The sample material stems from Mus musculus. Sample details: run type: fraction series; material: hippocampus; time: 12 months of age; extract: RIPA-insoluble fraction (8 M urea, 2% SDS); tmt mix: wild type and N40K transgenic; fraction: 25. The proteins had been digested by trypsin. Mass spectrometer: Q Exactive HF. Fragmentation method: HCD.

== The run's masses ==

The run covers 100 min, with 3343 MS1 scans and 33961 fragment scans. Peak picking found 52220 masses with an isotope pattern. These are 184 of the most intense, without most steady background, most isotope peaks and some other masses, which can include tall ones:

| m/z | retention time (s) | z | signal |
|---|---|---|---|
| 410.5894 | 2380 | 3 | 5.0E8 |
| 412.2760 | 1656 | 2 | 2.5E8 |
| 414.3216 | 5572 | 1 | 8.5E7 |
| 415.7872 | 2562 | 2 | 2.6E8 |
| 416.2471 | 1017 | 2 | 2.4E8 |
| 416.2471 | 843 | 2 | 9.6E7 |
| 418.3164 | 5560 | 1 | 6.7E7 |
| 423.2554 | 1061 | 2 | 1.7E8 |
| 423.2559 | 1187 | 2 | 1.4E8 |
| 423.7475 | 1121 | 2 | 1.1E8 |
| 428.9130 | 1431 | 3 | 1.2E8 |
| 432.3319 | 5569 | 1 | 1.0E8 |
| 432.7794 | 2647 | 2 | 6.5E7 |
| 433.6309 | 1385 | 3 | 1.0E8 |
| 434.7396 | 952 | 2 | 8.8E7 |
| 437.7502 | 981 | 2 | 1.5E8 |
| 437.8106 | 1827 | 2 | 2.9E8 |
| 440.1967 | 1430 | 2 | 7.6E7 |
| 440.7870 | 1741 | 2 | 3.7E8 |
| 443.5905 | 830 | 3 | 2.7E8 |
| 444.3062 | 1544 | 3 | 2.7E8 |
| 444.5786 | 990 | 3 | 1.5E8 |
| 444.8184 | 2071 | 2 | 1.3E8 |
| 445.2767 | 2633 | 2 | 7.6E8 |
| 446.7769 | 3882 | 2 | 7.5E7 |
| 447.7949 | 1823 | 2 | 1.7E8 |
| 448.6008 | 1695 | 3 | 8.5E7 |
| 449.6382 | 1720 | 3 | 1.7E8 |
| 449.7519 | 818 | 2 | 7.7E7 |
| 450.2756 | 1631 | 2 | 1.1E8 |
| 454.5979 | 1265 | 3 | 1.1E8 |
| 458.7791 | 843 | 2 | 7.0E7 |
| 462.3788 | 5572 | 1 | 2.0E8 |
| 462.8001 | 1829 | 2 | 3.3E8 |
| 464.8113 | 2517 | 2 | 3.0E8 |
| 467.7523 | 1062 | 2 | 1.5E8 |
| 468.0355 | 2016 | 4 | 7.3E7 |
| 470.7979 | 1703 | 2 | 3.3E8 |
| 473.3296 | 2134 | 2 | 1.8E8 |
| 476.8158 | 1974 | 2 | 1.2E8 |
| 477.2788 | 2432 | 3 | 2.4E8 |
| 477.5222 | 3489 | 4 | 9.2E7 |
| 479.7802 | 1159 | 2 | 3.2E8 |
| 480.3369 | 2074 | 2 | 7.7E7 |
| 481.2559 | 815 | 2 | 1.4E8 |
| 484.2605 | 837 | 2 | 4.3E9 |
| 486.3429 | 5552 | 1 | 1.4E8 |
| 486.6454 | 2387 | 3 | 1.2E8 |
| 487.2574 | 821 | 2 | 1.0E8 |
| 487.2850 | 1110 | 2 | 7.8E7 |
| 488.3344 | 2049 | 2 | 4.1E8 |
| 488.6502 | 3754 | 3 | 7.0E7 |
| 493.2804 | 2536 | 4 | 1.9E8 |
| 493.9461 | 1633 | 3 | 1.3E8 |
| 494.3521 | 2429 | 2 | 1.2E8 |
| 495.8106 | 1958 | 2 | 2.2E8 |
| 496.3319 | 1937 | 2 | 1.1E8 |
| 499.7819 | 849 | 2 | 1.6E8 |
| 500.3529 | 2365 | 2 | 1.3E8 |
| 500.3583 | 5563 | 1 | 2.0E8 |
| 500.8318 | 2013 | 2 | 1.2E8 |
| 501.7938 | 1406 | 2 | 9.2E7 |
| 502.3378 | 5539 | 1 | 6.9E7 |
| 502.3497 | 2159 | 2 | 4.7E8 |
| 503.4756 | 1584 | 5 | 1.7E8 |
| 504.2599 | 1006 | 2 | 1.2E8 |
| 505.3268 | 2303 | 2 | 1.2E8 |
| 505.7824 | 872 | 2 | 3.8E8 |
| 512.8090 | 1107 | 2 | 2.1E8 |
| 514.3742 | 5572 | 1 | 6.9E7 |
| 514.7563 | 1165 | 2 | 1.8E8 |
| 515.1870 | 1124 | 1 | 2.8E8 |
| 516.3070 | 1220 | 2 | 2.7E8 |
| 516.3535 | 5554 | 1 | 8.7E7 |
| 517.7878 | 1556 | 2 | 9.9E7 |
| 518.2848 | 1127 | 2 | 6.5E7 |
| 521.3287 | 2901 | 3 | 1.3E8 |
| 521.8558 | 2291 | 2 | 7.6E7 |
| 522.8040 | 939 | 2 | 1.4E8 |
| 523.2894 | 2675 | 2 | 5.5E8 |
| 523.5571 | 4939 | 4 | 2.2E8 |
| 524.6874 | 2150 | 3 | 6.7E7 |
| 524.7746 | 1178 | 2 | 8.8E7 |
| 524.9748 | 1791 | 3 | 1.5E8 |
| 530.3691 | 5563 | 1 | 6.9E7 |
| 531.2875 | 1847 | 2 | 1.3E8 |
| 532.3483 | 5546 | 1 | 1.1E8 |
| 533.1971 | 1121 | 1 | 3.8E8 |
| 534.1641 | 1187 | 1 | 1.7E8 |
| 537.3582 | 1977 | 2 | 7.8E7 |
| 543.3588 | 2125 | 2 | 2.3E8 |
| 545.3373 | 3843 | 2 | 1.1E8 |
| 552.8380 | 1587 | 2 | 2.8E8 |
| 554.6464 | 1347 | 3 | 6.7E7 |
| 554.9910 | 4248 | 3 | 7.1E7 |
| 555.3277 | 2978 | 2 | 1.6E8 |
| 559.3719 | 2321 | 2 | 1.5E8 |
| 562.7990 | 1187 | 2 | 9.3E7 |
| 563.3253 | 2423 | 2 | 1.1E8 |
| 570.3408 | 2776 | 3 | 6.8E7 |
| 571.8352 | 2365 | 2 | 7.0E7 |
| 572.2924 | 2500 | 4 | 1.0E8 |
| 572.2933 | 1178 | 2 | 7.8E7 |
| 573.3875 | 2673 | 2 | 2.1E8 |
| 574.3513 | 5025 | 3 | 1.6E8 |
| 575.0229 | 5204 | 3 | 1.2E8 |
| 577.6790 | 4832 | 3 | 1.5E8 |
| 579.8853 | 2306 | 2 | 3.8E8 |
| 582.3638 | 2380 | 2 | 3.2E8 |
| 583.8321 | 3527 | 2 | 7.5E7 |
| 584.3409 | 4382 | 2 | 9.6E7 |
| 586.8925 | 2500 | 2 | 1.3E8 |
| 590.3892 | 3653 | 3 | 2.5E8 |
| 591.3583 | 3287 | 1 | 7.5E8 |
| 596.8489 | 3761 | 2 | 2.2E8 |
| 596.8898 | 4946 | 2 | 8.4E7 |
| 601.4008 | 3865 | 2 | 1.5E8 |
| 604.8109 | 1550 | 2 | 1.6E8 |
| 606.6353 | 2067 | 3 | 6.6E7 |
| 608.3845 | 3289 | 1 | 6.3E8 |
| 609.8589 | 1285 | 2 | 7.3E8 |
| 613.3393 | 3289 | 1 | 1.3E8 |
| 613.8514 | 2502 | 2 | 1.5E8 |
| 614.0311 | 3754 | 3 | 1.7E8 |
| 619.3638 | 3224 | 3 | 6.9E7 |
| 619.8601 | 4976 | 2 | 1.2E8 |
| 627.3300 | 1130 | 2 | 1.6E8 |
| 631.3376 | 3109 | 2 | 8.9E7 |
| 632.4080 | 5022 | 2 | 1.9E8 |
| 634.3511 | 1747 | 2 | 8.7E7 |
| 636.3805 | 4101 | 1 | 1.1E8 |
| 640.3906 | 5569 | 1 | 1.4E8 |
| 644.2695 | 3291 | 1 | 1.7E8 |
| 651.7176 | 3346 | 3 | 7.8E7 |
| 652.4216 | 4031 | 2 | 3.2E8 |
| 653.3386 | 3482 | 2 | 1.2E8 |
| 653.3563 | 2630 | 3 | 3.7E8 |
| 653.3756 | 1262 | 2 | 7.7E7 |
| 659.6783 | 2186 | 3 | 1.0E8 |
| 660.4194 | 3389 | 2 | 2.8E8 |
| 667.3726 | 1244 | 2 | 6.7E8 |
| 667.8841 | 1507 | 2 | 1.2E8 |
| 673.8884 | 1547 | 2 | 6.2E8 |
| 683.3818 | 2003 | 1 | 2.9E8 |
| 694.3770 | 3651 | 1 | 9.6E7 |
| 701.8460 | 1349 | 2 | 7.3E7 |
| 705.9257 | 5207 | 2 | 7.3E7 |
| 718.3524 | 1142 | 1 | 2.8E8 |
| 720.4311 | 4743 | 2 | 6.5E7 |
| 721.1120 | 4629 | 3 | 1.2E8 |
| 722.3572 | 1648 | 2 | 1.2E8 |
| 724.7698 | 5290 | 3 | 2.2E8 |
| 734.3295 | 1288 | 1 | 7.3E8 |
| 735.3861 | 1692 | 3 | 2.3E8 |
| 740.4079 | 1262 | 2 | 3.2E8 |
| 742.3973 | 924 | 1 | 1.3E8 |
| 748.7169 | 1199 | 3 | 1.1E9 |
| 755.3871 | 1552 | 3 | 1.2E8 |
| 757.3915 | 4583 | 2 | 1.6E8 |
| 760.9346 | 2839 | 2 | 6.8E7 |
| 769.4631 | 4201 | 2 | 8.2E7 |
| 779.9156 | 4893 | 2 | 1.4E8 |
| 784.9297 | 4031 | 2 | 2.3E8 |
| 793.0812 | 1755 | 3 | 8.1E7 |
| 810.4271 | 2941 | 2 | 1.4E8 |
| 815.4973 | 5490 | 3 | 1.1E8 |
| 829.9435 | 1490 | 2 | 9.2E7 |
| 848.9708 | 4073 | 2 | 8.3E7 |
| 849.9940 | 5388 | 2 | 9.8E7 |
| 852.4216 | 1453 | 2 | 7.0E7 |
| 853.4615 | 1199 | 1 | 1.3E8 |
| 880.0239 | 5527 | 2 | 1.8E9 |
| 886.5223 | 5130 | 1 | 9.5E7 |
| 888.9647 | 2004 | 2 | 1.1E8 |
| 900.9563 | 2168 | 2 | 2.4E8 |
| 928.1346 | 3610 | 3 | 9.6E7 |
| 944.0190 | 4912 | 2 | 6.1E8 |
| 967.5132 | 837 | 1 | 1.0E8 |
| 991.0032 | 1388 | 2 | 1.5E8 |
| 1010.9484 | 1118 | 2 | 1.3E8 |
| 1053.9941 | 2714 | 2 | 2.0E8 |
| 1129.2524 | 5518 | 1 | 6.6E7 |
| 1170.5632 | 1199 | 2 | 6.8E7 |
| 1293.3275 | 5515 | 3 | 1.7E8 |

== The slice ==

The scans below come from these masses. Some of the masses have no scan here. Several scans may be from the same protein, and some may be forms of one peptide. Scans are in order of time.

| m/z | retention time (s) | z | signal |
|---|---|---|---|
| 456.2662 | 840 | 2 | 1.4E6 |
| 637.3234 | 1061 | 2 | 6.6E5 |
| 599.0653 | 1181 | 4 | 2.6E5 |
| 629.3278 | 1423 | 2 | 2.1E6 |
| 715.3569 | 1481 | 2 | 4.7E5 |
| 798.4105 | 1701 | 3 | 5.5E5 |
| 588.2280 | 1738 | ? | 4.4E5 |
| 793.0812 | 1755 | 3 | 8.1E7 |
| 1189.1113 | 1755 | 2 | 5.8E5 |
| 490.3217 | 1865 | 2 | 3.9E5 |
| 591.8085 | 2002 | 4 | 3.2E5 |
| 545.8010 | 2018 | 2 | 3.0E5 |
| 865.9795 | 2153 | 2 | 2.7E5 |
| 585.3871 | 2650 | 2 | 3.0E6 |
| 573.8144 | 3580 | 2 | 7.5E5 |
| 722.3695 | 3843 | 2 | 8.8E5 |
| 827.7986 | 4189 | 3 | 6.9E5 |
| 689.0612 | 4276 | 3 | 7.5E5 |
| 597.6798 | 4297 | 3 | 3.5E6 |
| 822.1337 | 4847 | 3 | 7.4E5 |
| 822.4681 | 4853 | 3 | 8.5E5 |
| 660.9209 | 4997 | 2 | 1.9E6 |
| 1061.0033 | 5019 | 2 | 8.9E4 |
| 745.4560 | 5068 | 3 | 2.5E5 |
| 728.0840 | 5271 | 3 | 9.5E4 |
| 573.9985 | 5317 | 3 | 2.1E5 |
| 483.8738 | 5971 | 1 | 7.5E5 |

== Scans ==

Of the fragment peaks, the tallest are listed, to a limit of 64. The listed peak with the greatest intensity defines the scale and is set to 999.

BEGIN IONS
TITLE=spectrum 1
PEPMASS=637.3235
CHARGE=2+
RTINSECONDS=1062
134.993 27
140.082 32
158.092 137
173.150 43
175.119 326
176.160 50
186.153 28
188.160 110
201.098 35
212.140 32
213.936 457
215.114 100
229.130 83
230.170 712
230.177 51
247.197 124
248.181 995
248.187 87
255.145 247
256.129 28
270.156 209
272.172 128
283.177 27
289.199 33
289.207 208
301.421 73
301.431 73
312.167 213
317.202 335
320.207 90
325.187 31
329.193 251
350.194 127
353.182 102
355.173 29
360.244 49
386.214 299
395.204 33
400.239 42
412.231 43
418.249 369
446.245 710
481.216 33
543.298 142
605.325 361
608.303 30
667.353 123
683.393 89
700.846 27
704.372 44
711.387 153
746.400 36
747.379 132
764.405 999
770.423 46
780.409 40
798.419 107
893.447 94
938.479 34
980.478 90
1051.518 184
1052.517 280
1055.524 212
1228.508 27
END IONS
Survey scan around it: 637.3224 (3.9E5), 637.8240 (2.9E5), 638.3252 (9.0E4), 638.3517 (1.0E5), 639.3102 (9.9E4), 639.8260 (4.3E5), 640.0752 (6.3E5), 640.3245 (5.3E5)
Identified fragments:
175.119  y1 +R
272.172  y2 +P
329.193  y3 +G
317.202  b1 +[TMT6plex]-S
446.245  b2 +E
543.298  b3 +P
711.387  b5 +PA
798.419  b6 +S
158.092  y1-NH3
255.145  y2-NH3
312.167  y3-NH3
412.231  y4-CH4SO
667.353  y7-CH4SO
764.405  y8-CH4SO
893.447  y9-CH4SO
780.409  b6-H2O
938.479  b8-CH4SO
289.207  a1
418.249  a2
683.393  a5
770.423  a6
605.325  p-CH4SO++
256.129  internal PAS
353.182  internal PPAS
230.170  whole tag
Sequences that fit: {"[TMT6plex]-SEPPASM[Oxidation]GPR": "99%"}
From: Rho GTPase-activating protein 32 (Arhgap32, Q811P8)

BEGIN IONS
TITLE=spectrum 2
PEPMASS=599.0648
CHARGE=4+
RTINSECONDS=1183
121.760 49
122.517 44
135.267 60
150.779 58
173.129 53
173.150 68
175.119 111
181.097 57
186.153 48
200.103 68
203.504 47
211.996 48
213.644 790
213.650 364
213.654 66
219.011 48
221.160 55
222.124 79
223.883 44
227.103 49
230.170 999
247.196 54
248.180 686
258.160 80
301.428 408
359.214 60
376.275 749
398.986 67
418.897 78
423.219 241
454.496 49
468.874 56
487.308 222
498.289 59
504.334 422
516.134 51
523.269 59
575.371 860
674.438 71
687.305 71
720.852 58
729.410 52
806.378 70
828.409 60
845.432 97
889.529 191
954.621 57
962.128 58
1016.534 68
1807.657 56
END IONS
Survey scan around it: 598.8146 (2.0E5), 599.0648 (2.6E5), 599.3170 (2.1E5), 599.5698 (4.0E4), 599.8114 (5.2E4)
Identified fragments:
376.275  y1 +K[TMT6plex]
504.334  y2 +Q
575.371  y3 +A
674.438  y4 +V
889.529  y6 +NT
359.214  b1 +[TMT6plex]-E
258.160  b2++ +R
845.432  b5 +NTD
423.219  b5++
487.308  y2-NH3
498.289  b2-NH3
828.409  b5-NH3
230.170  whole tag
Sequences that fit: {"[TMT6plex]-ERNTDQASM[Oxidation]PENTVAQK[TMT6plex]": "90%"}
From: Myosin-10 (Myh10, Q61879)

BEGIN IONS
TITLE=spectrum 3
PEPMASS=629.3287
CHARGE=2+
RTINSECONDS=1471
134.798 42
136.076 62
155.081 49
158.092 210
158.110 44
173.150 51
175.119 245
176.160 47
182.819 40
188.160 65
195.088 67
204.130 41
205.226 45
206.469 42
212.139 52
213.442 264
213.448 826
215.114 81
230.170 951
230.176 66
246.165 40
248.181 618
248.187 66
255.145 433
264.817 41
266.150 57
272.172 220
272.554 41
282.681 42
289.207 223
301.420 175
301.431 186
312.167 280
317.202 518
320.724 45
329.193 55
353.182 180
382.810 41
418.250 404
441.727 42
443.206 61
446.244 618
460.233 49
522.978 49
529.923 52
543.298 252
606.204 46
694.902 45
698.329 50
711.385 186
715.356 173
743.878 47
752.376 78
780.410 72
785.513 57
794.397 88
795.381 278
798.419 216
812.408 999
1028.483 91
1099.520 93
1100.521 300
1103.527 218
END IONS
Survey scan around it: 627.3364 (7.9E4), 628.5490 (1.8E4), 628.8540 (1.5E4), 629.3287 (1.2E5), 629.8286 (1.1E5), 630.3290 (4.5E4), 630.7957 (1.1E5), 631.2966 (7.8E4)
Against scan 1, this peptide measures about 15.99 Da lighter. The peaks in common include scan 1's b1, b2, b3, b5, b6, y1, y2 and y3.
Identified fragments:
175.119  y1 +R
272.172  y2 +P
329.193  y3 +G
460.233  y4 +M
715.356  y7 +PAS
812.408  y8 +P
317.202  b1 +[TMT6plex]-S
446.244  b2 +E
543.298  b3 +P
711.385  b5 +PA
798.419  b6 +S
158.092  y1-NH3
255.145  y2-NH3
312.167  y3-NH3
443.206  y4-NH3
698.329  y7-NH3
794.397  y8-H2O
795.381  y8-NH3
780.410  b6-H2O
289.207  a1
418.250  a2
155.081  internal GP
266.150  internal PPA
353.182  internal PPAS
230.170  whole tag
Sequences that fit: {"[TMT6plex]-SEPPASMGPR": "99%"}
From: Rho GTPase-activating protein 32 (Arhgap32, Q811P8)

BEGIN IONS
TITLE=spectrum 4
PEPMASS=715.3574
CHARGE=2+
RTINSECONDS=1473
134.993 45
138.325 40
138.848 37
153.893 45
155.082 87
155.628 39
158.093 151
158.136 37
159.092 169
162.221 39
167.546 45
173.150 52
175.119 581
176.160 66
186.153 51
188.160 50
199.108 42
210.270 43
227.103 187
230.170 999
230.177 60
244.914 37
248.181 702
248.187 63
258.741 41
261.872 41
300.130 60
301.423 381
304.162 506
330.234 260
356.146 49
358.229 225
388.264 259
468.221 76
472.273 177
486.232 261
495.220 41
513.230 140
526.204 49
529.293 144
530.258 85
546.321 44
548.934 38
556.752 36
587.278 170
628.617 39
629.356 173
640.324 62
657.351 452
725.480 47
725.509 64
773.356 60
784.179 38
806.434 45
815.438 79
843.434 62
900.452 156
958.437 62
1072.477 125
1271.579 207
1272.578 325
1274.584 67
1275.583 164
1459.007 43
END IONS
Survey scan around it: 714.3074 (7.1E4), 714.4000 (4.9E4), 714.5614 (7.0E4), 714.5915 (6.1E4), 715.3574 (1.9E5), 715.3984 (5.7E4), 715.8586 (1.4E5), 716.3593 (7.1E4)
Identified fragments:
175.119  y1 +R
304.162  y2 +E
530.258  y4 +PE
587.278  y5 +G
773.356  y6 +W
958.437  y8 +GQ
1072.477  y9 +N
358.229  b1 +[TMT6plex]-Q
472.273  b2 +N
529.293  b3 +G
657.351  b4 +Q
843.434  b5 +W
900.452  b6 +G
158.093  y1-NH3
513.230  y4-NH3
640.324  b4-NH3
330.234  a1
629.356  a4
815.438  a5
300.130  internal NGQ
356.146  internal PEE
159.092  W immonium
230.170  whole tag
Sequences that fit: {"[TMT6plex]-QNGQWGPEER": "99%"}
From: Galectin-9 (Lgals9, O08573)

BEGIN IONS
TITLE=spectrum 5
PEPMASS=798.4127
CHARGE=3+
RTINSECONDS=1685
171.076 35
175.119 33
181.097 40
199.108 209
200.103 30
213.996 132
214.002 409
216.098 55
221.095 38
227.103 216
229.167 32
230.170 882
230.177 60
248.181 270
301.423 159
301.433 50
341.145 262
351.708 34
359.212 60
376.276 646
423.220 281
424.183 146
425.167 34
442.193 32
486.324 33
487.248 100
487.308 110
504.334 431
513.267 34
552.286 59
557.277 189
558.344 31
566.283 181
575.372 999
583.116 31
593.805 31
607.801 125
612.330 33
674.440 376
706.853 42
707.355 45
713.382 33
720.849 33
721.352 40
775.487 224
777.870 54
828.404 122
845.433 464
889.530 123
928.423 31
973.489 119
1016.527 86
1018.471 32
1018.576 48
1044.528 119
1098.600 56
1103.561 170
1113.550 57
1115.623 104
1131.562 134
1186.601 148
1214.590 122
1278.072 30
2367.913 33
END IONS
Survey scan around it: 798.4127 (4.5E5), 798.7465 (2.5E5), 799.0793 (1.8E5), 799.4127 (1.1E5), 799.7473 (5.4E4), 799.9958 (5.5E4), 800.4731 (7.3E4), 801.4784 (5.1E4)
Same neutral mass as scan 2, at another charge, but 8 min later. Recurring here: that scan's b1, b5, b5++, y1, y2, y3, y4 and y6.
Identified fragments:
376.276  y1 +K[TMT6plex]
504.334  y2 +Q
575.372  y3 +A
674.440  y4 +V
775.487  y5 +T
889.530  y6 +N
1018.576  y7 +E
1115.623  y8 +P
359.212  b1 +[TMT6plex]-E
845.433  b5
423.220  b5++
973.489  b6 +Q
487.248  b6++
1044.528  b7 +A
1131.562  b8 +S
566.283  b8++
486.324  y2-H2O
487.308  y2-NH3
558.344  y3-NH3
1098.600  y8-NH3
612.330  b3-NH3
713.382  b4-NH3
828.404  b5-NH3
1113.550  b8-H2O
557.277  b8-H2O++
1214.590  b9-CH4SO
1016.527  a7
1103.561  a8
199.108  internal PE-CO
200.103  internal QA
216.098  internal NT
227.103  internal PE
341.145  internal PEN
442.193  internal PENT
230.170  whole tag
Sequences that fit: {"[TMT6plex]-ERNTDQASM[Oxidation]PENTVAQK[TMT6plex]": "99%"}
From: Myosin-10 (Myh10, Q61879)

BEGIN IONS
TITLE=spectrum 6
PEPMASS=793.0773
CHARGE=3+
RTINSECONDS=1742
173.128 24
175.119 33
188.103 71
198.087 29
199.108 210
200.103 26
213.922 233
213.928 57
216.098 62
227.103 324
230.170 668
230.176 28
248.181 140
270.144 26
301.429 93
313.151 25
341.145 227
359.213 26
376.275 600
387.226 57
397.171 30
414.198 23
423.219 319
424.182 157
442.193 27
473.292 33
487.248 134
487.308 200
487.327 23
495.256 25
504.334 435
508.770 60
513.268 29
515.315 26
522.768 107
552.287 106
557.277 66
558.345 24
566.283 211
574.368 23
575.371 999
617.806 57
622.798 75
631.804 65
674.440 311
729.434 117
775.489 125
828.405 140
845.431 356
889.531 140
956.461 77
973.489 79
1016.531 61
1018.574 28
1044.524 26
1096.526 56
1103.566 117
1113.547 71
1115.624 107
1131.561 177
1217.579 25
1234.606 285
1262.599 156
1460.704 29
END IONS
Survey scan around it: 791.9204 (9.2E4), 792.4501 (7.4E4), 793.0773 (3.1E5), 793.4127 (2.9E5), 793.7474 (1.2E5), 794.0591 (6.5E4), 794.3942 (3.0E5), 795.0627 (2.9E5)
Compared with scan 5, this peptide measures about 16.01 Da lighter. Recurring here: scan 5's y1, y2, y3, y4, y5, y6, y7 and y8.
Identified fragments:
376.275  y1 +K[TMT6plex]
504.334  y2 +Q
575.371  y3 +A
674.440  y4 +V
775.489  y5 +T
889.531  y6 +N
1018.574  y7 +E
1115.624  y8 +P
359.213  b1 +[TMT6plex]-E
515.315  b2 +R
845.431  b5 +NTD
423.219  b5++
973.489  b6 +Q
487.248  b6++
1044.524  b7 +A
522.768  b7++
1131.561  b8 +S
566.283  b8++
1262.599  b9 +M
631.804  b9++
487.308  y2-NH3
558.345  y3-NH3
828.405  b5-NH3
956.461  b6-NH3
1113.547  b8-H2O
557.277  b8-H2O++
622.798  b9-H2O++
1016.531  a7
1103.566  a8
1234.606  a9
188.103  internal NT-CO
198.087  internal NT-H2O
199.108  internal PE-CO
200.103  internal QA
216.098  internal NT
227.103  internal PE
341.145  internal PEN
442.193  internal PENT
230.170  whole tag
Sequences that fit: {"[TMT6plex]-ERNTDQASMPENTVAQK[TMT6plex]": "99%"}
From: Myosin-10 (Myh10, Q61879)

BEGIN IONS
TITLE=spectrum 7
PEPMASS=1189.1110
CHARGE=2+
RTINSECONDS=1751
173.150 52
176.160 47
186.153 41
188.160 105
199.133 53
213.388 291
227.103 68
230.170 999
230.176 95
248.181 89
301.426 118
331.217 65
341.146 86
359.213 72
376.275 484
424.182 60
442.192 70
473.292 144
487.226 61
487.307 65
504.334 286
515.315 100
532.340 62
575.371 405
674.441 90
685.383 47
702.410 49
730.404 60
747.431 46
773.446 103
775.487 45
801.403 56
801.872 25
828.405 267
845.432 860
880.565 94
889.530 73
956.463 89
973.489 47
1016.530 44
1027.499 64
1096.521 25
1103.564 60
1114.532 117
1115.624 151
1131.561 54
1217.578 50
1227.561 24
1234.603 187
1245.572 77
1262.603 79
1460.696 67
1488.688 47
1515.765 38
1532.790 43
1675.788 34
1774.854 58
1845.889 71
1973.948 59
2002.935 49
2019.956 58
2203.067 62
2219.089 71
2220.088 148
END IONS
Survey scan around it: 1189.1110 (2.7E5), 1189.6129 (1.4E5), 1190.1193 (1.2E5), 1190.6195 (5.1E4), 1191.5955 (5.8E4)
The same neutral mass as scan 6, at another charge and at about the same time. The peaks in common include scan 6's b9, y1, y2, y3, y4, y5, y6 and y8.
Identified fragments:
376.275  y1 +K[TMT6plex]
504.334  y2 +Q
575.371  y3 +A
674.441  y4 +V
775.487  y5 +T
889.530  y6 +N
1115.624  y8 +PE
1532.790  y12
359.213  b1 +[TMT6plex]-E
515.315  b2 +R
730.404  b4 +NT
845.432  b5 +D
973.489  b6 +Q
1131.561  b8 +AS
1262.603  b9 +M
1488.688  b11 +PE
801.872  b12++ +N
487.307  y2-NH3
1515.765  y12-NH3
1845.889  y15-NH3
828.405  b5-NH3
956.463  b6-NH3
1027.499  b7-NH3
1114.532  b8-NH3
1245.572  b9-NH3
331.217  a1
702.410  a4
1103.564  a8
1234.603  a9
1460.696  a11
227.103  internal PE
341.146  internal PEN
442.192  internal PENT
487.226  internal RNTD
230.170  whole tag
Sequences that fit: {"[TMT6plex]-ERNTDQASMPENTVAQK[TMT6plex]": "99%"}
From: Myosin-10 (Myh10, Q61879)

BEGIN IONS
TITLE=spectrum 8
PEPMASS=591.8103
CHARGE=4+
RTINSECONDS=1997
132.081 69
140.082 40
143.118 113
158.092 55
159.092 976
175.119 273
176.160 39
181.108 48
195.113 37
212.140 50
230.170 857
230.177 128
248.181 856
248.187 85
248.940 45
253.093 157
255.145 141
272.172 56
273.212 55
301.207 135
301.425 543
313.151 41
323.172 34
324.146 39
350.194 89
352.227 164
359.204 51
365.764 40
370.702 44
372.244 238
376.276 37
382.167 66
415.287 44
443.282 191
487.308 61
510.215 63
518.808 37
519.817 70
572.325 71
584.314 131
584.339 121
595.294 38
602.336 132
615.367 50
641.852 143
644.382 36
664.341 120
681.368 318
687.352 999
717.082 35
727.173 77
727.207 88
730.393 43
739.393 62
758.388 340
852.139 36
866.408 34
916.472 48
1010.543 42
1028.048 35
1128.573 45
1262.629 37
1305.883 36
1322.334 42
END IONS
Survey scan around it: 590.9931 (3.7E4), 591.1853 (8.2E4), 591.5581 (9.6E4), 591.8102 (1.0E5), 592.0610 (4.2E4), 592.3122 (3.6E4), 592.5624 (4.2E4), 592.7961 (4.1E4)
Identified fragments:
175.119  y1 +R
272.172  y2 +P
359.204  y3 +S
584.314  y5 +PQ
681.368  y6 +P
519.817  y7++ +K[TMT6plex]
584.339  y8++ +E
641.852  y9++ +D
301.207  b1 +[TMT6plex]-A
372.244  b2 +A
443.282  b3 +A
572.325  b4 +E
687.352  b5 +D
758.388  b6 +A
158.092  y1-NH3
255.145  y2-NH3
664.341  y6-NH3
273.212  a1
415.287  a3
730.393  a6
195.113  internal PP
253.093  internal HD
313.151  internal PQS
323.172  internal PPQ
324.146  internal WH
487.308  internal EK[TMT6plex]
602.336  internal DEK[TMT6plex]
739.393  internal HDEK[TMT6plex]
159.092  W immonium
230.170  whole tag
Sequences that fit: {"[TMT6plex]-AAAEDAWHDEK[TMT6plex]PPQSPR via the M+1 peak": "99%"}
From: Testis-specific Y-encoded-like protein 5 (Tspyl5, Q69ZB3)

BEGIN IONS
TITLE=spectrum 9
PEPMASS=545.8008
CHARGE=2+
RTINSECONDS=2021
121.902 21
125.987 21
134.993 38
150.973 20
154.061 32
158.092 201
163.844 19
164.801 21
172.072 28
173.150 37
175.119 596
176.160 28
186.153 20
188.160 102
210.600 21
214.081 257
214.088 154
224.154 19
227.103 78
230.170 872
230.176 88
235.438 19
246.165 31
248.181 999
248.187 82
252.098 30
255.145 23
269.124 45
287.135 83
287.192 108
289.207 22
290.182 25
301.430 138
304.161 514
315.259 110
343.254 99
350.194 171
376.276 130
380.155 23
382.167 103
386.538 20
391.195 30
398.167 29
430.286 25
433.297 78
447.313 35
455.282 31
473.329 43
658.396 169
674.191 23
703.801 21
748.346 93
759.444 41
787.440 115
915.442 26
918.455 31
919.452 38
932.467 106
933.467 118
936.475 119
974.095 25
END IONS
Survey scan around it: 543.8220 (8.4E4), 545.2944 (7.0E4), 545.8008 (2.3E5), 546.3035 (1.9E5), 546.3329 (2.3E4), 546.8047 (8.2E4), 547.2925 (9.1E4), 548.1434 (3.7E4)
Identified fragments:
175.119  y1 +R
304.161  y2 +E
748.346  y6
343.254  b1 +[TMT6plex]-I
430.286  b2 +S
658.396  b4 +DL
787.440  b5 +E
158.092  y1-NH3
287.135  y2-NH3
315.259  a1
759.444  a5
230.170  whole tag
Sequences that fit: {"[TMT6plex]-ISDLEER": "25%", "[TMT6plex]-LSDIEER": "25%", "[TMT6plex]-LSDLEER": "15%", "other": "35%"}
From: Myosin-10 (Myh10, Q61879) (or a close relative), if the peptide is right

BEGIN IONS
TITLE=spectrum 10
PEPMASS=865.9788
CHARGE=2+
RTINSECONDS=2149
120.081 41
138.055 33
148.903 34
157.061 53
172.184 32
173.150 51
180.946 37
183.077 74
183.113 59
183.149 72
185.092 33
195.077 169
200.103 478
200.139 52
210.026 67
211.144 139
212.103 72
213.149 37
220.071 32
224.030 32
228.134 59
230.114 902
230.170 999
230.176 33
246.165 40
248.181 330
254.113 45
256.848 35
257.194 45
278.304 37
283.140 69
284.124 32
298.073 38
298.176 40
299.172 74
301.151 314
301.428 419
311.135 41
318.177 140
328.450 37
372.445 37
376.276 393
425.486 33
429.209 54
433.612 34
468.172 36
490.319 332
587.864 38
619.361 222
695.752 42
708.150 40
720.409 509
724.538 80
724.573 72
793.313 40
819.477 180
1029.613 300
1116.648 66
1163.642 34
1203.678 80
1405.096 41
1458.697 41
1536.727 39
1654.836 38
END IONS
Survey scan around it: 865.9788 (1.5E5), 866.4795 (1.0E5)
Identified fragments:
376.276  y1 +K[TMT6plex]
490.319  y2 +N
619.361  y3 +E
720.409  y4 +T
819.477  y5 +V
1029.613  y7 +PI
1116.648  y8 +S
1203.678  y9 +S
230.114  b2 +TQ
301.151  b3 +A
429.209  b4 +Q
212.103  b2-H2O
283.140  b3-H2O
284.124  b3-NH3
183.149  internal PI-CO
185.092  internal SP
200.103  internal QA
200.139  internal QV-CO
211.144  internal PI
228.134  internal QV
298.176  internal SPI
299.172  internal AQV
230.170  whole tag
Sequences that fit: {"TQAQVSSPIVTENK[TMT6plex]": "99%"}
From: Rho GTPase-activating protein 32 (Arhgap32, Q811P8)

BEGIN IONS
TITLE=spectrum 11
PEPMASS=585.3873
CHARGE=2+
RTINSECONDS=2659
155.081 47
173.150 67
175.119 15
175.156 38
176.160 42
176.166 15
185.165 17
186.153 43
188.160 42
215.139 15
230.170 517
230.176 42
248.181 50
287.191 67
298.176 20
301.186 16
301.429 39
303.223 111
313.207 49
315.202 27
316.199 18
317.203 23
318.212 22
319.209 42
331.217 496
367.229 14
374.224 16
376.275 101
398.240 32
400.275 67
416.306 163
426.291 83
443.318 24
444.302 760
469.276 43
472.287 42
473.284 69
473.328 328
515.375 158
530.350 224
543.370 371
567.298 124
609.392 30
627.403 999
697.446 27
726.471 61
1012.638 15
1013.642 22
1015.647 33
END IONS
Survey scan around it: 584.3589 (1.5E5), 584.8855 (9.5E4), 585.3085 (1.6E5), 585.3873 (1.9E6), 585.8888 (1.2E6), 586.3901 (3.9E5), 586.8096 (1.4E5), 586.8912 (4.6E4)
Identified fragments:
376.275  y1 +K[TMT6plex]
473.328  y2 +P
530.350  y3 +G
627.403  y4 +P
726.471  y5 +V
331.217  b1 +[TMT6plex]-T
444.302  b2 +L
543.370  b3 +V
697.446  b5 +PG
609.392  y4-H2O
426.291  b2-H2O
303.223  a1
416.306  a2
515.375  a3
155.081  internal PG
230.170  whole tag
Sequences that fit: {"[TMT6plex]-TLVPGPK[TMT6plex]": "99%"}
From: Peptidyl-prolyl cis-trans isomerase FKBP8 (Fkbp8, O35465)

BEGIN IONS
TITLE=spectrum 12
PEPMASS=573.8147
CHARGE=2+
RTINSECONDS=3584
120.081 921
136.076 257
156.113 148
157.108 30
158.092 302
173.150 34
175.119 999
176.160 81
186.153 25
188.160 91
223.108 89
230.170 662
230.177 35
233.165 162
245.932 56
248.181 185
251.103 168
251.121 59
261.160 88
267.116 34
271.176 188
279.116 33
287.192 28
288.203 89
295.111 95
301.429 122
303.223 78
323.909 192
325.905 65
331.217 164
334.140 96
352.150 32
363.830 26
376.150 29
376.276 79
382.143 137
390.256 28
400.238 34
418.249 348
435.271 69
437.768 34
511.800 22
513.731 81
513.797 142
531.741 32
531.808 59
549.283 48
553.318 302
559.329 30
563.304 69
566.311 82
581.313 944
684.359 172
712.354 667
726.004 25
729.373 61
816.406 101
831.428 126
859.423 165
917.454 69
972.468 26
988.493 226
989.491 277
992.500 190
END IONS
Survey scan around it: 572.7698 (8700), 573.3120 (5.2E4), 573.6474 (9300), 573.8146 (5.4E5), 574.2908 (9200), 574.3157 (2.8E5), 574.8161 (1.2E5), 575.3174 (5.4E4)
Identified fragments:
175.119  y1 +R
288.203  y2 +L
435.271  y3 +F
566.311  y4 +M
729.373  y5 +Y
816.406  y6 +S
331.217  b1 +[TMT6plex]-T
418.249  b2 +S
581.313  b3 +Y
712.354  b4 +M
859.423  b5 +F
157.108  y1-H2O
158.092  y1-NH3
271.176  y2-NH3
549.283  y4-NH3
400.238  b2-H2O
563.304  b3-H2O
303.223  a1
390.256  a2
553.318  a3
684.359  a4
831.428  a5
223.108  internal SY-CO
233.165  internal FL-CO
251.103  internal SY
251.121  internal MF-CO
261.160  internal FL
267.116  internal YM-CO
279.116  internal MF
295.111  internal YM
382.143  internal SYM
120.081  F immonium
136.076  Y immonium
230.170  whole tag
Sequences that fit: {"[TMT6plex]-TSYMFLR": "99%"}
From: [Pyruvate dehydrogenase (acetyl-transferring)] kinase isozyme 3, mitochondrial (Pdk3, Q922H2)

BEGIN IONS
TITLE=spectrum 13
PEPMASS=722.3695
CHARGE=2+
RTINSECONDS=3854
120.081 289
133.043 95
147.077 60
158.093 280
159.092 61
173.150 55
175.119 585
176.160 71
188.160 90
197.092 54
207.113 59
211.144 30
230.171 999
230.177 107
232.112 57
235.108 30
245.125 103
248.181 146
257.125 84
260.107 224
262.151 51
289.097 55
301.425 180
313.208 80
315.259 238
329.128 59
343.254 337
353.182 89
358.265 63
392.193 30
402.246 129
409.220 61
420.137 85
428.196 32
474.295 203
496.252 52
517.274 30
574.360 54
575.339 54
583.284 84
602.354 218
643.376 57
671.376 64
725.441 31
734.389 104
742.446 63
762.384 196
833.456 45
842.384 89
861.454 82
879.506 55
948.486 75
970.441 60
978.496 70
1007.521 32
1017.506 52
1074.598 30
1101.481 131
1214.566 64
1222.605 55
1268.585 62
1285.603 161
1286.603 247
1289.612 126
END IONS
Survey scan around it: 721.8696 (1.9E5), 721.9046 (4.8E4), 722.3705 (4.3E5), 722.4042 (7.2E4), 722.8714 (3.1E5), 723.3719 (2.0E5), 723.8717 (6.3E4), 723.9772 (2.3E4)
Identified fragments:
175.119  y1 +R
262.151  y2 +S
409.220  y3 +F
496.252  y4 +S
583.284  y5 +S
842.384  y7 +C[Carbamidomethyl]V
970.441  y8 +Q
1101.481  y9 +M
343.254  b1 +[TMT6plex]-L
474.295  b2 +M
602.354  b3 +Q
762.384  b4 +C[Carbamidomethyl]
861.454  b5 +V
948.486  b6 +S
158.093  y1-NH3
245.125  y2-NH3
392.193  y3-NH3
1017.506  b7-H2O
315.259  a1
574.360  a3
734.389  a4
833.456  a5
207.113  internal SF-CO
232.112  internal MQ-CO
235.108  internal SF
260.107  internal MQ
289.097  internal QC[Carbamidomethyl]
420.137  internal MQC[Carbamidomethyl]
120.081  F immonium
133.043  C(cam) immonium
230.171  whole tag
Sequences that fit: {"[TMT6plex]-LMQC[Carbamidomethyl]VSSFSR": "99%"}
From: Exocyst complex component 2 (Exoc2, Q9D4H1)

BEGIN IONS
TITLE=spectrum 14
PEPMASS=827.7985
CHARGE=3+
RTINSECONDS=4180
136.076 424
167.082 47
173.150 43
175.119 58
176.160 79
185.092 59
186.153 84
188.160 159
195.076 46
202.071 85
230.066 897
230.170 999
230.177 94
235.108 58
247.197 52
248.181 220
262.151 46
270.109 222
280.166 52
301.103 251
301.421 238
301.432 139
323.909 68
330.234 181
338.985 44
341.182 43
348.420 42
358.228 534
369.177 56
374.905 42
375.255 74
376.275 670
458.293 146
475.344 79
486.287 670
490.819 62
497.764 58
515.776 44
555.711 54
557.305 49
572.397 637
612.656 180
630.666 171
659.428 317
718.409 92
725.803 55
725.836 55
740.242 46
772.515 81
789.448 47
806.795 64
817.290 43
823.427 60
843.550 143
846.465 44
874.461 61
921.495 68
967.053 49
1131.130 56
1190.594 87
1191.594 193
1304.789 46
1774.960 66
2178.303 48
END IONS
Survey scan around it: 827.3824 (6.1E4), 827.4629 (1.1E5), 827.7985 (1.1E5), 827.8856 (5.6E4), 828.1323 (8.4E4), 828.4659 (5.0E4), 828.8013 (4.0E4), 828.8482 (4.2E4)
Identified fragments:
376.275  y1 +K[TMT6plex]
475.344  y2 +V
572.397  y3 +P
659.428  y4 +S
772.515  y5 +L
843.550  y6 +A
358.228  b1 +[TMT6plex]-Q
486.287  b2 +Q
874.461  b5 +PYQ
330.234  a1
458.293  a2
846.465  a5
136.076  Y immonium
230.170  whole tag
Sequences that fit: {"[TMT6plex]-QQPYQM[Oxidation]RPSLYALSPVK[TMT6plex] via the M+1 peak": "80%", "[TMT6plex]-QQPYQMRP[Oxidation]SLYALSPVK[TMT6plex] via the M+1 peak": "20%"}
From: Synaptopodin (Synpo, Q8CC35)

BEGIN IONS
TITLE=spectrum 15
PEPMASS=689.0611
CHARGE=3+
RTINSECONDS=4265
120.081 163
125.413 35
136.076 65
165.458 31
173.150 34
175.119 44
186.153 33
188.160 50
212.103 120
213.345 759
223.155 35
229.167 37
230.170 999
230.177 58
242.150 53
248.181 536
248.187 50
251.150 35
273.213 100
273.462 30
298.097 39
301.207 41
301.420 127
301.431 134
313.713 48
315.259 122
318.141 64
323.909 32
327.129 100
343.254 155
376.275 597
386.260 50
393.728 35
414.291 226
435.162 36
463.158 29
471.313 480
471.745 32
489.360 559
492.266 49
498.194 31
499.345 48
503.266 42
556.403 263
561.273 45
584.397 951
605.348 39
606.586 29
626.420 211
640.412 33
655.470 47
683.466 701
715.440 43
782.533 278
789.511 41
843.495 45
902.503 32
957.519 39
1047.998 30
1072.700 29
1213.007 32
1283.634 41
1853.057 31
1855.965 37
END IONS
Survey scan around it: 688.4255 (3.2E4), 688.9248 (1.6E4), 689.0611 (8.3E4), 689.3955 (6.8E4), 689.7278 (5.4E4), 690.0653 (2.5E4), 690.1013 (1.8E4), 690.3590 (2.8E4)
Identified fragments:
376.275  y1 +K[TMT6plex]
489.360  y2 +L
626.420  y3 +H
313.713  y3++
393.728  y4++ +C[Carbamidomethyl]
957.519  y6 +GN
1283.634  y9 +PND
343.254  b1 +[TMT6plex]-L
414.291  b2 +A
471.313  b3 +G
584.397  b4 +I
683.466  b5 +V
782.533  b6 +V
315.259  a1
556.403  a4
655.470  a5
212.103  internal PN
223.155  internal HL-CO
242.150  internal AGI
251.150  internal HL
298.097  internal C[Carbamidomethyl]H
327.129  internal PND
498.194  internal PNDGN
230.170  whole tag
Sequences that fit: {"[TMT6plex]-LAGIVVPNDGNC[Carbamidomethyl]HLK[TMT6plex]": "99%"}
From: Integrin beta-8 (Itgb8, Q0VBD0)

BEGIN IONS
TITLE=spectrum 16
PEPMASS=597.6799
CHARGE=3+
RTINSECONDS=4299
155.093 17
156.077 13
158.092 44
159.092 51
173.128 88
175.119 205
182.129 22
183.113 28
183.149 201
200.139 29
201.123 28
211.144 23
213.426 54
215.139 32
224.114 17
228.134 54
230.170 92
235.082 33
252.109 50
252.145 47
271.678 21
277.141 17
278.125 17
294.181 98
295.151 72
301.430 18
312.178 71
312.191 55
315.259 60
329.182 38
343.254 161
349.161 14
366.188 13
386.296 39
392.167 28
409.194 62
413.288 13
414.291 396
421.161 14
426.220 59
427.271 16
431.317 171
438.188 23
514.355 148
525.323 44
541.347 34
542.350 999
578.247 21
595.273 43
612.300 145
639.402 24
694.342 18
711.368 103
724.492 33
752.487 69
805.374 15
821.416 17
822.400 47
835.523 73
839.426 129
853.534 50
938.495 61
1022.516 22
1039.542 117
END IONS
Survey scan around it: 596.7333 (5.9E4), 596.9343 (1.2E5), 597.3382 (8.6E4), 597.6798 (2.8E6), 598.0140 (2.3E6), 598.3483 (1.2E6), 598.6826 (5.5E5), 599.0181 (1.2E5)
Identified fragments:
175.119  y1 +R
312.178  y2 +H
426.220  y3 +N
612.300  y4 +W
711.368  y5 +V
839.426  y6 +Q
938.495  y7 +V
1039.542  y8 +T
343.254  b1 +[TMT6plex]-L
414.291  b2 +A
542.350  b3 +Q
639.402  b4 +P
752.487  b5 +I
853.534  b6 +T
158.092  y1-NH3
295.151  y2-NH3
409.194  y3-NH3
595.273  y4-NH3
694.342  y5-NH3
822.400  y6-NH3
1022.516  y8-NH3
525.323  b3-NH3
835.523  b6-H2O
315.259  a1
386.296  a2
514.355  a3
724.492  a5
173.128  internal TV-CO
183.113  internal TV-H2O
183.149  internal PI-CO
200.139  internal VQ-CO
201.123  internal TV
211.144  internal PI
215.139  internal IT
224.114  internal NH-CO
228.134  internal VQ
252.109  internal NH
294.181  internal PIT-H2O
312.191  internal PIT
329.182  internal TVQ
438.188  internal WNH
159.092  W immonium
230.170  whole tag
Sequences that fit: {"[TMT6plex]-LAQPITVQVWNHR": "99%"}
From: Calpain-5 (Capn5, O08688)

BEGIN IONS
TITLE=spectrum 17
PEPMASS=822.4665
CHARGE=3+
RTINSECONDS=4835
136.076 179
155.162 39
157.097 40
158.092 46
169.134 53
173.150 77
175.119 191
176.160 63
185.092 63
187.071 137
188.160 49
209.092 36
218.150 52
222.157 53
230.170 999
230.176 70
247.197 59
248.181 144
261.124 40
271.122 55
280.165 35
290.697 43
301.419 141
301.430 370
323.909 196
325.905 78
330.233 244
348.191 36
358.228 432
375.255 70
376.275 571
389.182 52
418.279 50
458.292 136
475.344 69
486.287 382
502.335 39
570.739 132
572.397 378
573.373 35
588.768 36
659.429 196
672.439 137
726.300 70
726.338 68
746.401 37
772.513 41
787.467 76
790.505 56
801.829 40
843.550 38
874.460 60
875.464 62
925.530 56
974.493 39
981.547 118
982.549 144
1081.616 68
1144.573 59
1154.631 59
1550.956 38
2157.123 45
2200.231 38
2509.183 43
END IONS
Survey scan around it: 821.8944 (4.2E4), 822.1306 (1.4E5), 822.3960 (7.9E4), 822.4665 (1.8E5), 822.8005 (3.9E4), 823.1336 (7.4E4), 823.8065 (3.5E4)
Identified fragments:
376.275  y1 +K[TMT6plex]
475.344  y2 +V
572.397  y3 +P
659.429  y4 +S
772.513  y5 +L
843.550  y6 +A
358.228  b1 +[TMT6plex]-Q
486.287  b2 +Q
746.401  b4 +PY
874.460  b5 +Q
981.547  y15-NH3++
1144.573  b7-NH3
330.233  a1
458.292  a2
348.191  internal LYA
389.182  internal QPY
136.076  Y immonium
230.170  whole tag
875.464  b5 isotope
Sequences that fit: {"[TMT6plex]-QQPYQMRPSLYALSPVK[TMT6plex] via the M+1 peak": "99%"}
From: Synaptopodin (Synpo, Q8CC35)

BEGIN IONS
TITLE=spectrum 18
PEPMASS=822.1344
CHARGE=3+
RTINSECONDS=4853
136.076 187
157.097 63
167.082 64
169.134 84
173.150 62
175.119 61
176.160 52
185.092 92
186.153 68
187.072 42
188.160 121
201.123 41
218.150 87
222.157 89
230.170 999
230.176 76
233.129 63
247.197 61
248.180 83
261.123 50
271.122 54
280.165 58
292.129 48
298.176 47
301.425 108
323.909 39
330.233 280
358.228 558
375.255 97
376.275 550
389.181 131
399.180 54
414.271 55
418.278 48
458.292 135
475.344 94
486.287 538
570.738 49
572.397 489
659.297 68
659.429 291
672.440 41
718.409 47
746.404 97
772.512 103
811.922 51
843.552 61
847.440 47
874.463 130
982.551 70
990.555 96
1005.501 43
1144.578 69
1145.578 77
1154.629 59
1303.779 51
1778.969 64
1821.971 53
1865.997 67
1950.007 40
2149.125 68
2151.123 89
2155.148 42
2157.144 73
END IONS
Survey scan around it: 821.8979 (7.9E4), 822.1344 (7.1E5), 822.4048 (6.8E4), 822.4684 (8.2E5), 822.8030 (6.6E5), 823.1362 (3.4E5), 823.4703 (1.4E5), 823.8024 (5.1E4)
Identified fragments:
376.275  y1 +K[TMT6plex]
475.344  y2 +V
572.397  y3 +P
659.429  y4 +S
772.512  y5 +L
843.552  y6 +A
1303.779  y10
358.228  b1 +[TMT6plex]-Q
486.287  b2 +Q
746.404  b4 +PY
874.463  b5 +Q
1005.501  b6 +M
1144.578  b7-NH3
330.233  a1
458.292  a2
718.409  a4
157.097  internal PS-CO
167.082  internal PS-H2O
185.092  internal PS
201.123  internal SL
233.129  internal PY-CO
261.123  internal PY
280.165  internal PSL-H2O
292.129  internal YQ
298.176  internal PSL
389.181  internal QPY
136.076  Y immonium
230.170  whole tag
1145.578  b7-NH3 isotope
Sequences that fit: {"[TMT6plex]-QQPYQMRPSLYALSPVK[TMT6plex]": "99%"}
From: Synaptopodin (Synpo, Q8CC35)

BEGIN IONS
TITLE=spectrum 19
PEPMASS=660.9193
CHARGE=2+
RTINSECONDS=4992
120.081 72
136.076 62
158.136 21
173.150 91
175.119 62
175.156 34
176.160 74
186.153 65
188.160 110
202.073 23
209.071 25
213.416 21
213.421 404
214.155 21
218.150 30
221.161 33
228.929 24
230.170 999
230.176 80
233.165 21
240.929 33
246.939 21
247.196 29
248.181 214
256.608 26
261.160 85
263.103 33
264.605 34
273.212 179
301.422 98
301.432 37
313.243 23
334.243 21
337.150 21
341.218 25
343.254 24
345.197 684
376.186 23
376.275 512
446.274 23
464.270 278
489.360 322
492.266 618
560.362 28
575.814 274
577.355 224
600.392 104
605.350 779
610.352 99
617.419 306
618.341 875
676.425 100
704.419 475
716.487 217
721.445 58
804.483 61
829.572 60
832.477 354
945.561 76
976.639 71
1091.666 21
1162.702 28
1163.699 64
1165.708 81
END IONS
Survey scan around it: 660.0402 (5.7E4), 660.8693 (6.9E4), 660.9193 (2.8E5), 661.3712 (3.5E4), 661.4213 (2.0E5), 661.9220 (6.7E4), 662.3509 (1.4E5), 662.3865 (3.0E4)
Identified fragments:
376.275  y1 +K[TMT6plex]
489.360  y2 +I
617.419  y3 +Q
716.487  y4 +V
829.572  y5 +L
976.639  y6 +F
345.197  b1 +[TMT6plex]-D
492.266  b2 +F
605.350  b3 +L
704.419  b4 +V
832.477  b5 +Q
945.561  b6 +I
600.392  y3-NH3
464.270  a2
577.355  a3
676.425  a4
804.483  a5
233.165  internal FL-CO
261.160  internal FL
341.218  internal LVQ
120.081  F immonium
230.170  whole tag
Sequences that fit: {"[TMT6plex]-DFLVQIK[TMT6plex]": "99%"}
From: Exportin-1 (Xpo1, Q6P5F9)

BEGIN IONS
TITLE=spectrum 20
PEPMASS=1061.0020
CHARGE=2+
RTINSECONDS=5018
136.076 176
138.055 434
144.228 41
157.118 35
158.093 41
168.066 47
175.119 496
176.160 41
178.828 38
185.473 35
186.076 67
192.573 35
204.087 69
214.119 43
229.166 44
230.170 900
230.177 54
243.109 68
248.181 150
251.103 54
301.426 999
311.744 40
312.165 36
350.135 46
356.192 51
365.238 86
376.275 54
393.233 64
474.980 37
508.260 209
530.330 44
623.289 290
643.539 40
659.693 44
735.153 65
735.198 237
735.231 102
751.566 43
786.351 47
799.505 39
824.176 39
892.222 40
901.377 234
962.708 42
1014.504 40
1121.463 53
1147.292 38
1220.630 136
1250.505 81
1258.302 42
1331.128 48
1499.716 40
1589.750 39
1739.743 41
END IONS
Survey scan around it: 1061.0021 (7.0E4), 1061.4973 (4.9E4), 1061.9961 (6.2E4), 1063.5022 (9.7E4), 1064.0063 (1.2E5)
Identified fragments:
175.119  y1 +R
1220.630  y10
393.233  b1 +[TMT6plex]-Y
508.260  b2 +D
623.289  b3 +D
786.351  b4 +Y
901.377  b5 +D
1121.463  b7 +YG
1250.505  b8 +E
158.093  y1-NH3
365.238  a1
350.135  internal YGE
356.192  internal INQ
136.076  Y immonium
230.170  whole tag
Sequences that fit: {"[TMT6plex]-YDDYDYGEINQLLDR": "70%", "[TMT6plex]-YDDYDYGEVNQLLER": "20%"}

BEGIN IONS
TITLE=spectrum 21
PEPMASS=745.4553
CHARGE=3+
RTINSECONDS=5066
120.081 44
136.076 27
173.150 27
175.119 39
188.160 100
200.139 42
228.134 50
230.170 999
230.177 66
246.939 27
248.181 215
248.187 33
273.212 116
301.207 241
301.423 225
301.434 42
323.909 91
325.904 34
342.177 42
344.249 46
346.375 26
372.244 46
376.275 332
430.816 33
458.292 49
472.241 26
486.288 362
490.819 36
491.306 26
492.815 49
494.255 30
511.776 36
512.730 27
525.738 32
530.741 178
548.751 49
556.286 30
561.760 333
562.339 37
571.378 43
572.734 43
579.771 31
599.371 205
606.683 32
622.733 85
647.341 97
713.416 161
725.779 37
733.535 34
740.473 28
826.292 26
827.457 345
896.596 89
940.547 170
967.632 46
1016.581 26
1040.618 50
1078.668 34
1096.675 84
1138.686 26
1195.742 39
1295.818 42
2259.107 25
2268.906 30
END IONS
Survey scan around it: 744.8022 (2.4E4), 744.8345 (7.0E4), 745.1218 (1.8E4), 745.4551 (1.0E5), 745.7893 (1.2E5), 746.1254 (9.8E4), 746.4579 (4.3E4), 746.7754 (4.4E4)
Identified fragments:
376.275  y1 +K[TMT6plex]
733.535  y2 +K[TMT6plex]
896.596  y3 +Y
967.632  y4 +A
1096.675  y5 +E
1195.742  y6 +V
301.207  b1 +[TMT6plex]-A
372.244  b2 +A
486.288  b3 +N
599.371  b4 +L
713.416  b5 +N
827.457  b6 +N
940.547  b7 +L
1138.686  b9 +VV
1078.668  y5-H2O
273.212  a1
344.249  a2
458.292  a3
571.378  a4
200.139  internal NL-CO
228.134  internal NL
342.177  internal NLN
136.076  Y immonium
230.170  whole tag
Sequences that fit: {"[TMT6plex]-AANLNNLVVEAYK[TMT6plex]K[TMT6plex]": "99%"}
From: Integrin beta-8 (Itgb8, Q0VBD0)

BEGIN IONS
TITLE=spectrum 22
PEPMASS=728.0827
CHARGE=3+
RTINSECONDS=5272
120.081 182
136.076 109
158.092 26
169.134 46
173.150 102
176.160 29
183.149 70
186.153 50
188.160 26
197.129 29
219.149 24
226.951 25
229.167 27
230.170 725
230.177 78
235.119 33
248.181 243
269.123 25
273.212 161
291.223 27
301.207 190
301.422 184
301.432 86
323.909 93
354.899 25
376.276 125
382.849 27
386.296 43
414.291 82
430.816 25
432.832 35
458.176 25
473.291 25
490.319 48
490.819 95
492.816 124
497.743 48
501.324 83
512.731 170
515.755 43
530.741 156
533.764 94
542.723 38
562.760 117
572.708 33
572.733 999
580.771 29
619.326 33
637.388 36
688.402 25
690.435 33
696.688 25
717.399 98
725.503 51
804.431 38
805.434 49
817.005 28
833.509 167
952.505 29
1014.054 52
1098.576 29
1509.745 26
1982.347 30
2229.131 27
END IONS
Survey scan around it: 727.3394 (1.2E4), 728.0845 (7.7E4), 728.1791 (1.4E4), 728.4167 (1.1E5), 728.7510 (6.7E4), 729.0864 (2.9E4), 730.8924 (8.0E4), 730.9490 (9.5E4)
Identified fragments:
376.276  y1 +K[TMT6plex]
490.319  y2 +N
637.388  y3 +F
833.509  y5 +PV
301.207  b1 +[TMT6plex]-A
414.291  b2 +L
501.324  b3 +S
717.399  b5 +SE
804.431  b6 +S
473.291  y2-NH3
273.212  a1
386.296  a2
120.081  F immonium
230.170  whole tag
Sequences that fit: {"[TMT6plex]-ALSSESFERLPVFNK[TMT6plex]": "99%"}
From: [Pyruvate dehydrogenase (acetyl-transferring)] kinase isozyme 3, mitochondrial (Pdk3, Q922H2)

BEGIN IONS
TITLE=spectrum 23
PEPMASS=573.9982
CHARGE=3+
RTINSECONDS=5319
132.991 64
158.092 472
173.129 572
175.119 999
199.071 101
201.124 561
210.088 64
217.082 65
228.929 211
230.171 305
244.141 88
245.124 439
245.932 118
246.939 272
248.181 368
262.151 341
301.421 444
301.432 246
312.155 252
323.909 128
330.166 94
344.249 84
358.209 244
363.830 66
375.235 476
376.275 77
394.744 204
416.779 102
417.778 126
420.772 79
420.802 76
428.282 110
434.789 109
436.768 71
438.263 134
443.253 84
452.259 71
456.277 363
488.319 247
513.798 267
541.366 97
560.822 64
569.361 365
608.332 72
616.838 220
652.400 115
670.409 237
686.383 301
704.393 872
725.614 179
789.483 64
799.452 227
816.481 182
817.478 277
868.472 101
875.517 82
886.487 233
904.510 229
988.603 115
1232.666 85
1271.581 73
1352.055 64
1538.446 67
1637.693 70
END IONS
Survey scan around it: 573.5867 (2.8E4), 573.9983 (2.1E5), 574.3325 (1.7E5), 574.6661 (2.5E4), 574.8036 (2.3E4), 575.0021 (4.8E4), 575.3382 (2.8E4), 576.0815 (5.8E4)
Identified fragments:
175.119  y1 +R
262.151  y2 +S
375.235  y3 +L
488.319  y4 +I
704.393  y6 +ES
817.478  y7 +L
904.510  y8 +S
816.481  b5
452.259  b6++ +S
1232.666  b9 +LES
616.838  b9++
158.092  y1-NH3
244.141  y2-H2O
245.124  y2-NH3
358.209  y3-NH3
686.383  y6-H2O
456.277  b2-NH3
569.361  b3-NH3
670.409  b4-NH3
799.452  b5-NH3
886.487  b6-NH3
443.253  b6-H2O++
173.129  internal SL-CO
199.071  internal ES-H2O
201.124  internal SL
217.082  internal ES
312.155  internal ESL-H2O
330.166  internal ESL
230.171  whole tag
Sequences that fit: {"[TMT6plex]-RSLTESLESILSR": "99%"}
From: TBC1 domain family member 1 (Tbc1d1, Q60949)

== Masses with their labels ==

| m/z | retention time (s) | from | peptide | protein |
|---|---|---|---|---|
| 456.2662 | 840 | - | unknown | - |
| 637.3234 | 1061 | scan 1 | [TMT6plex]-SEPPASM[Oxidation]GPR | Arhgap32 |
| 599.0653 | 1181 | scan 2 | [TMT6plex]-ERNTDQASM[Oxidation]PENTVAQK[TMT6plex] | Myh10 |
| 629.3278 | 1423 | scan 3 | [TMT6plex]-SEPPASMGPR | Arhgap32 |
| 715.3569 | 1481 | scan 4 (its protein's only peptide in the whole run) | [TMT6plex]-QNGQWGPEER | Lgals9 (rests on one peptide) |
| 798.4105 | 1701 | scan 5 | [TMT6plex]-ERNTDQASM[Oxidation]PENTVAQK[TMT6plex] | Myh10 |
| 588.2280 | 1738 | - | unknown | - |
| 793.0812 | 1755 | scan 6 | [TMT6plex]-ERNTDQASMPENTVAQK[TMT6plex] | Myh10 |
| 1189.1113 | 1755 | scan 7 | [TMT6plex]-ERNTDQASMPENTVAQK[TMT6plex] | Myh10 |
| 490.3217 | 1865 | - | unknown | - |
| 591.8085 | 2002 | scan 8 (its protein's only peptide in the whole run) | [TMT6plex]-AAAEDAWHDEK[TMT6plex]PPQSPR via the M+1 peak | Tspyl5 (rests on one peptide) |
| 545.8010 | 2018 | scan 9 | [TMT6plex]-ISDLEER (only a guess) | Myh10 (or a close relative), if the peptide is right |
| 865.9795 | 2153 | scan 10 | TQAQVSSPIVTENK[TMT6plex] | Arhgap32 |
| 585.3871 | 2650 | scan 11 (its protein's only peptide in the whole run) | [TMT6plex]-TLVPGPK[TMT6plex] | Fkbp8 (rests on one peptide) |
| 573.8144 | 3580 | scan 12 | [TMT6plex]-TSYMFLR | Pdk3 |
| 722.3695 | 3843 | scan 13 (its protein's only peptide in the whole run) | [TMT6plex]-LMQC[Carbamidomethyl]VSSFSR | Exoc2 (rests on one peptide) |
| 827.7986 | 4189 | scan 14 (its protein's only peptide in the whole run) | [TMT6plex]-QQPYQM[Oxidation]RPSLYALSPVK[TMT6plex] via the M+1 peak (site uncertain) | Synpo (rests on one peptide) |
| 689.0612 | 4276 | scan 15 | [TMT6plex]-LAGIVVPNDGNC[Carbamidomethyl]HLK[TMT6plex] | Itgb8 |
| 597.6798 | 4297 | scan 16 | [TMT6plex]-LAQPITVQVWNHR | Capn5 |
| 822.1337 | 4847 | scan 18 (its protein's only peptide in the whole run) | [TMT6plex]-QQPYQMRPSLYALSPVK[TMT6plex] | Synpo (rests on one peptide) |
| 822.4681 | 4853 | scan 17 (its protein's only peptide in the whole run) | [TMT6plex]-QQPYQMRPSLYALSPVK[TMT6plex] via the M+1 peak | Synpo (rests on one peptide) |
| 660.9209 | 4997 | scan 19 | [TMT6plex]-DFLVQIK[TMT6plex] | Xpo1 |
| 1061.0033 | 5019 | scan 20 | [TMT6plex]-YDDYDYGEINQLLDR (uncertain) | - |
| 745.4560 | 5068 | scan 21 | [TMT6plex]-AANLNNLVVEAYK[TMT6plex]K[TMT6plex] | Itgb8 |
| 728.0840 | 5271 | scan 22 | [TMT6plex]-ALSSESFERLPVFNK[TMT6plex] | Pdk3 |
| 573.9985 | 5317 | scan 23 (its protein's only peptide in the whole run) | [TMT6plex]-RSLTESLESILSR | Tbc1d1 (rests on one peptide) |
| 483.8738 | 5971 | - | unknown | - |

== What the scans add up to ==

- Scans 1, 3 and 10: 2 peptides of Rho GTPase-activating protein 32 (Arhgap32, Q811P8). These scans cover residues 607-620 and 1527-1536 of its 2089 residues.
- Scans 12 and 22: 2 peptides of [Pyruvate dehydrogenase (acetyl-transferring)] kinase isozyme 3, mitochondrial (Pdk3, Q922H2). These scans cover residues 44-50 and 360-374 of its 415 residues.
- Scans 15 and 21: 2 peptides of Integrin beta-8 (Itgb8, Q0VBD0). These scans cover residues 296-310 and 370-383 of its 767 residues.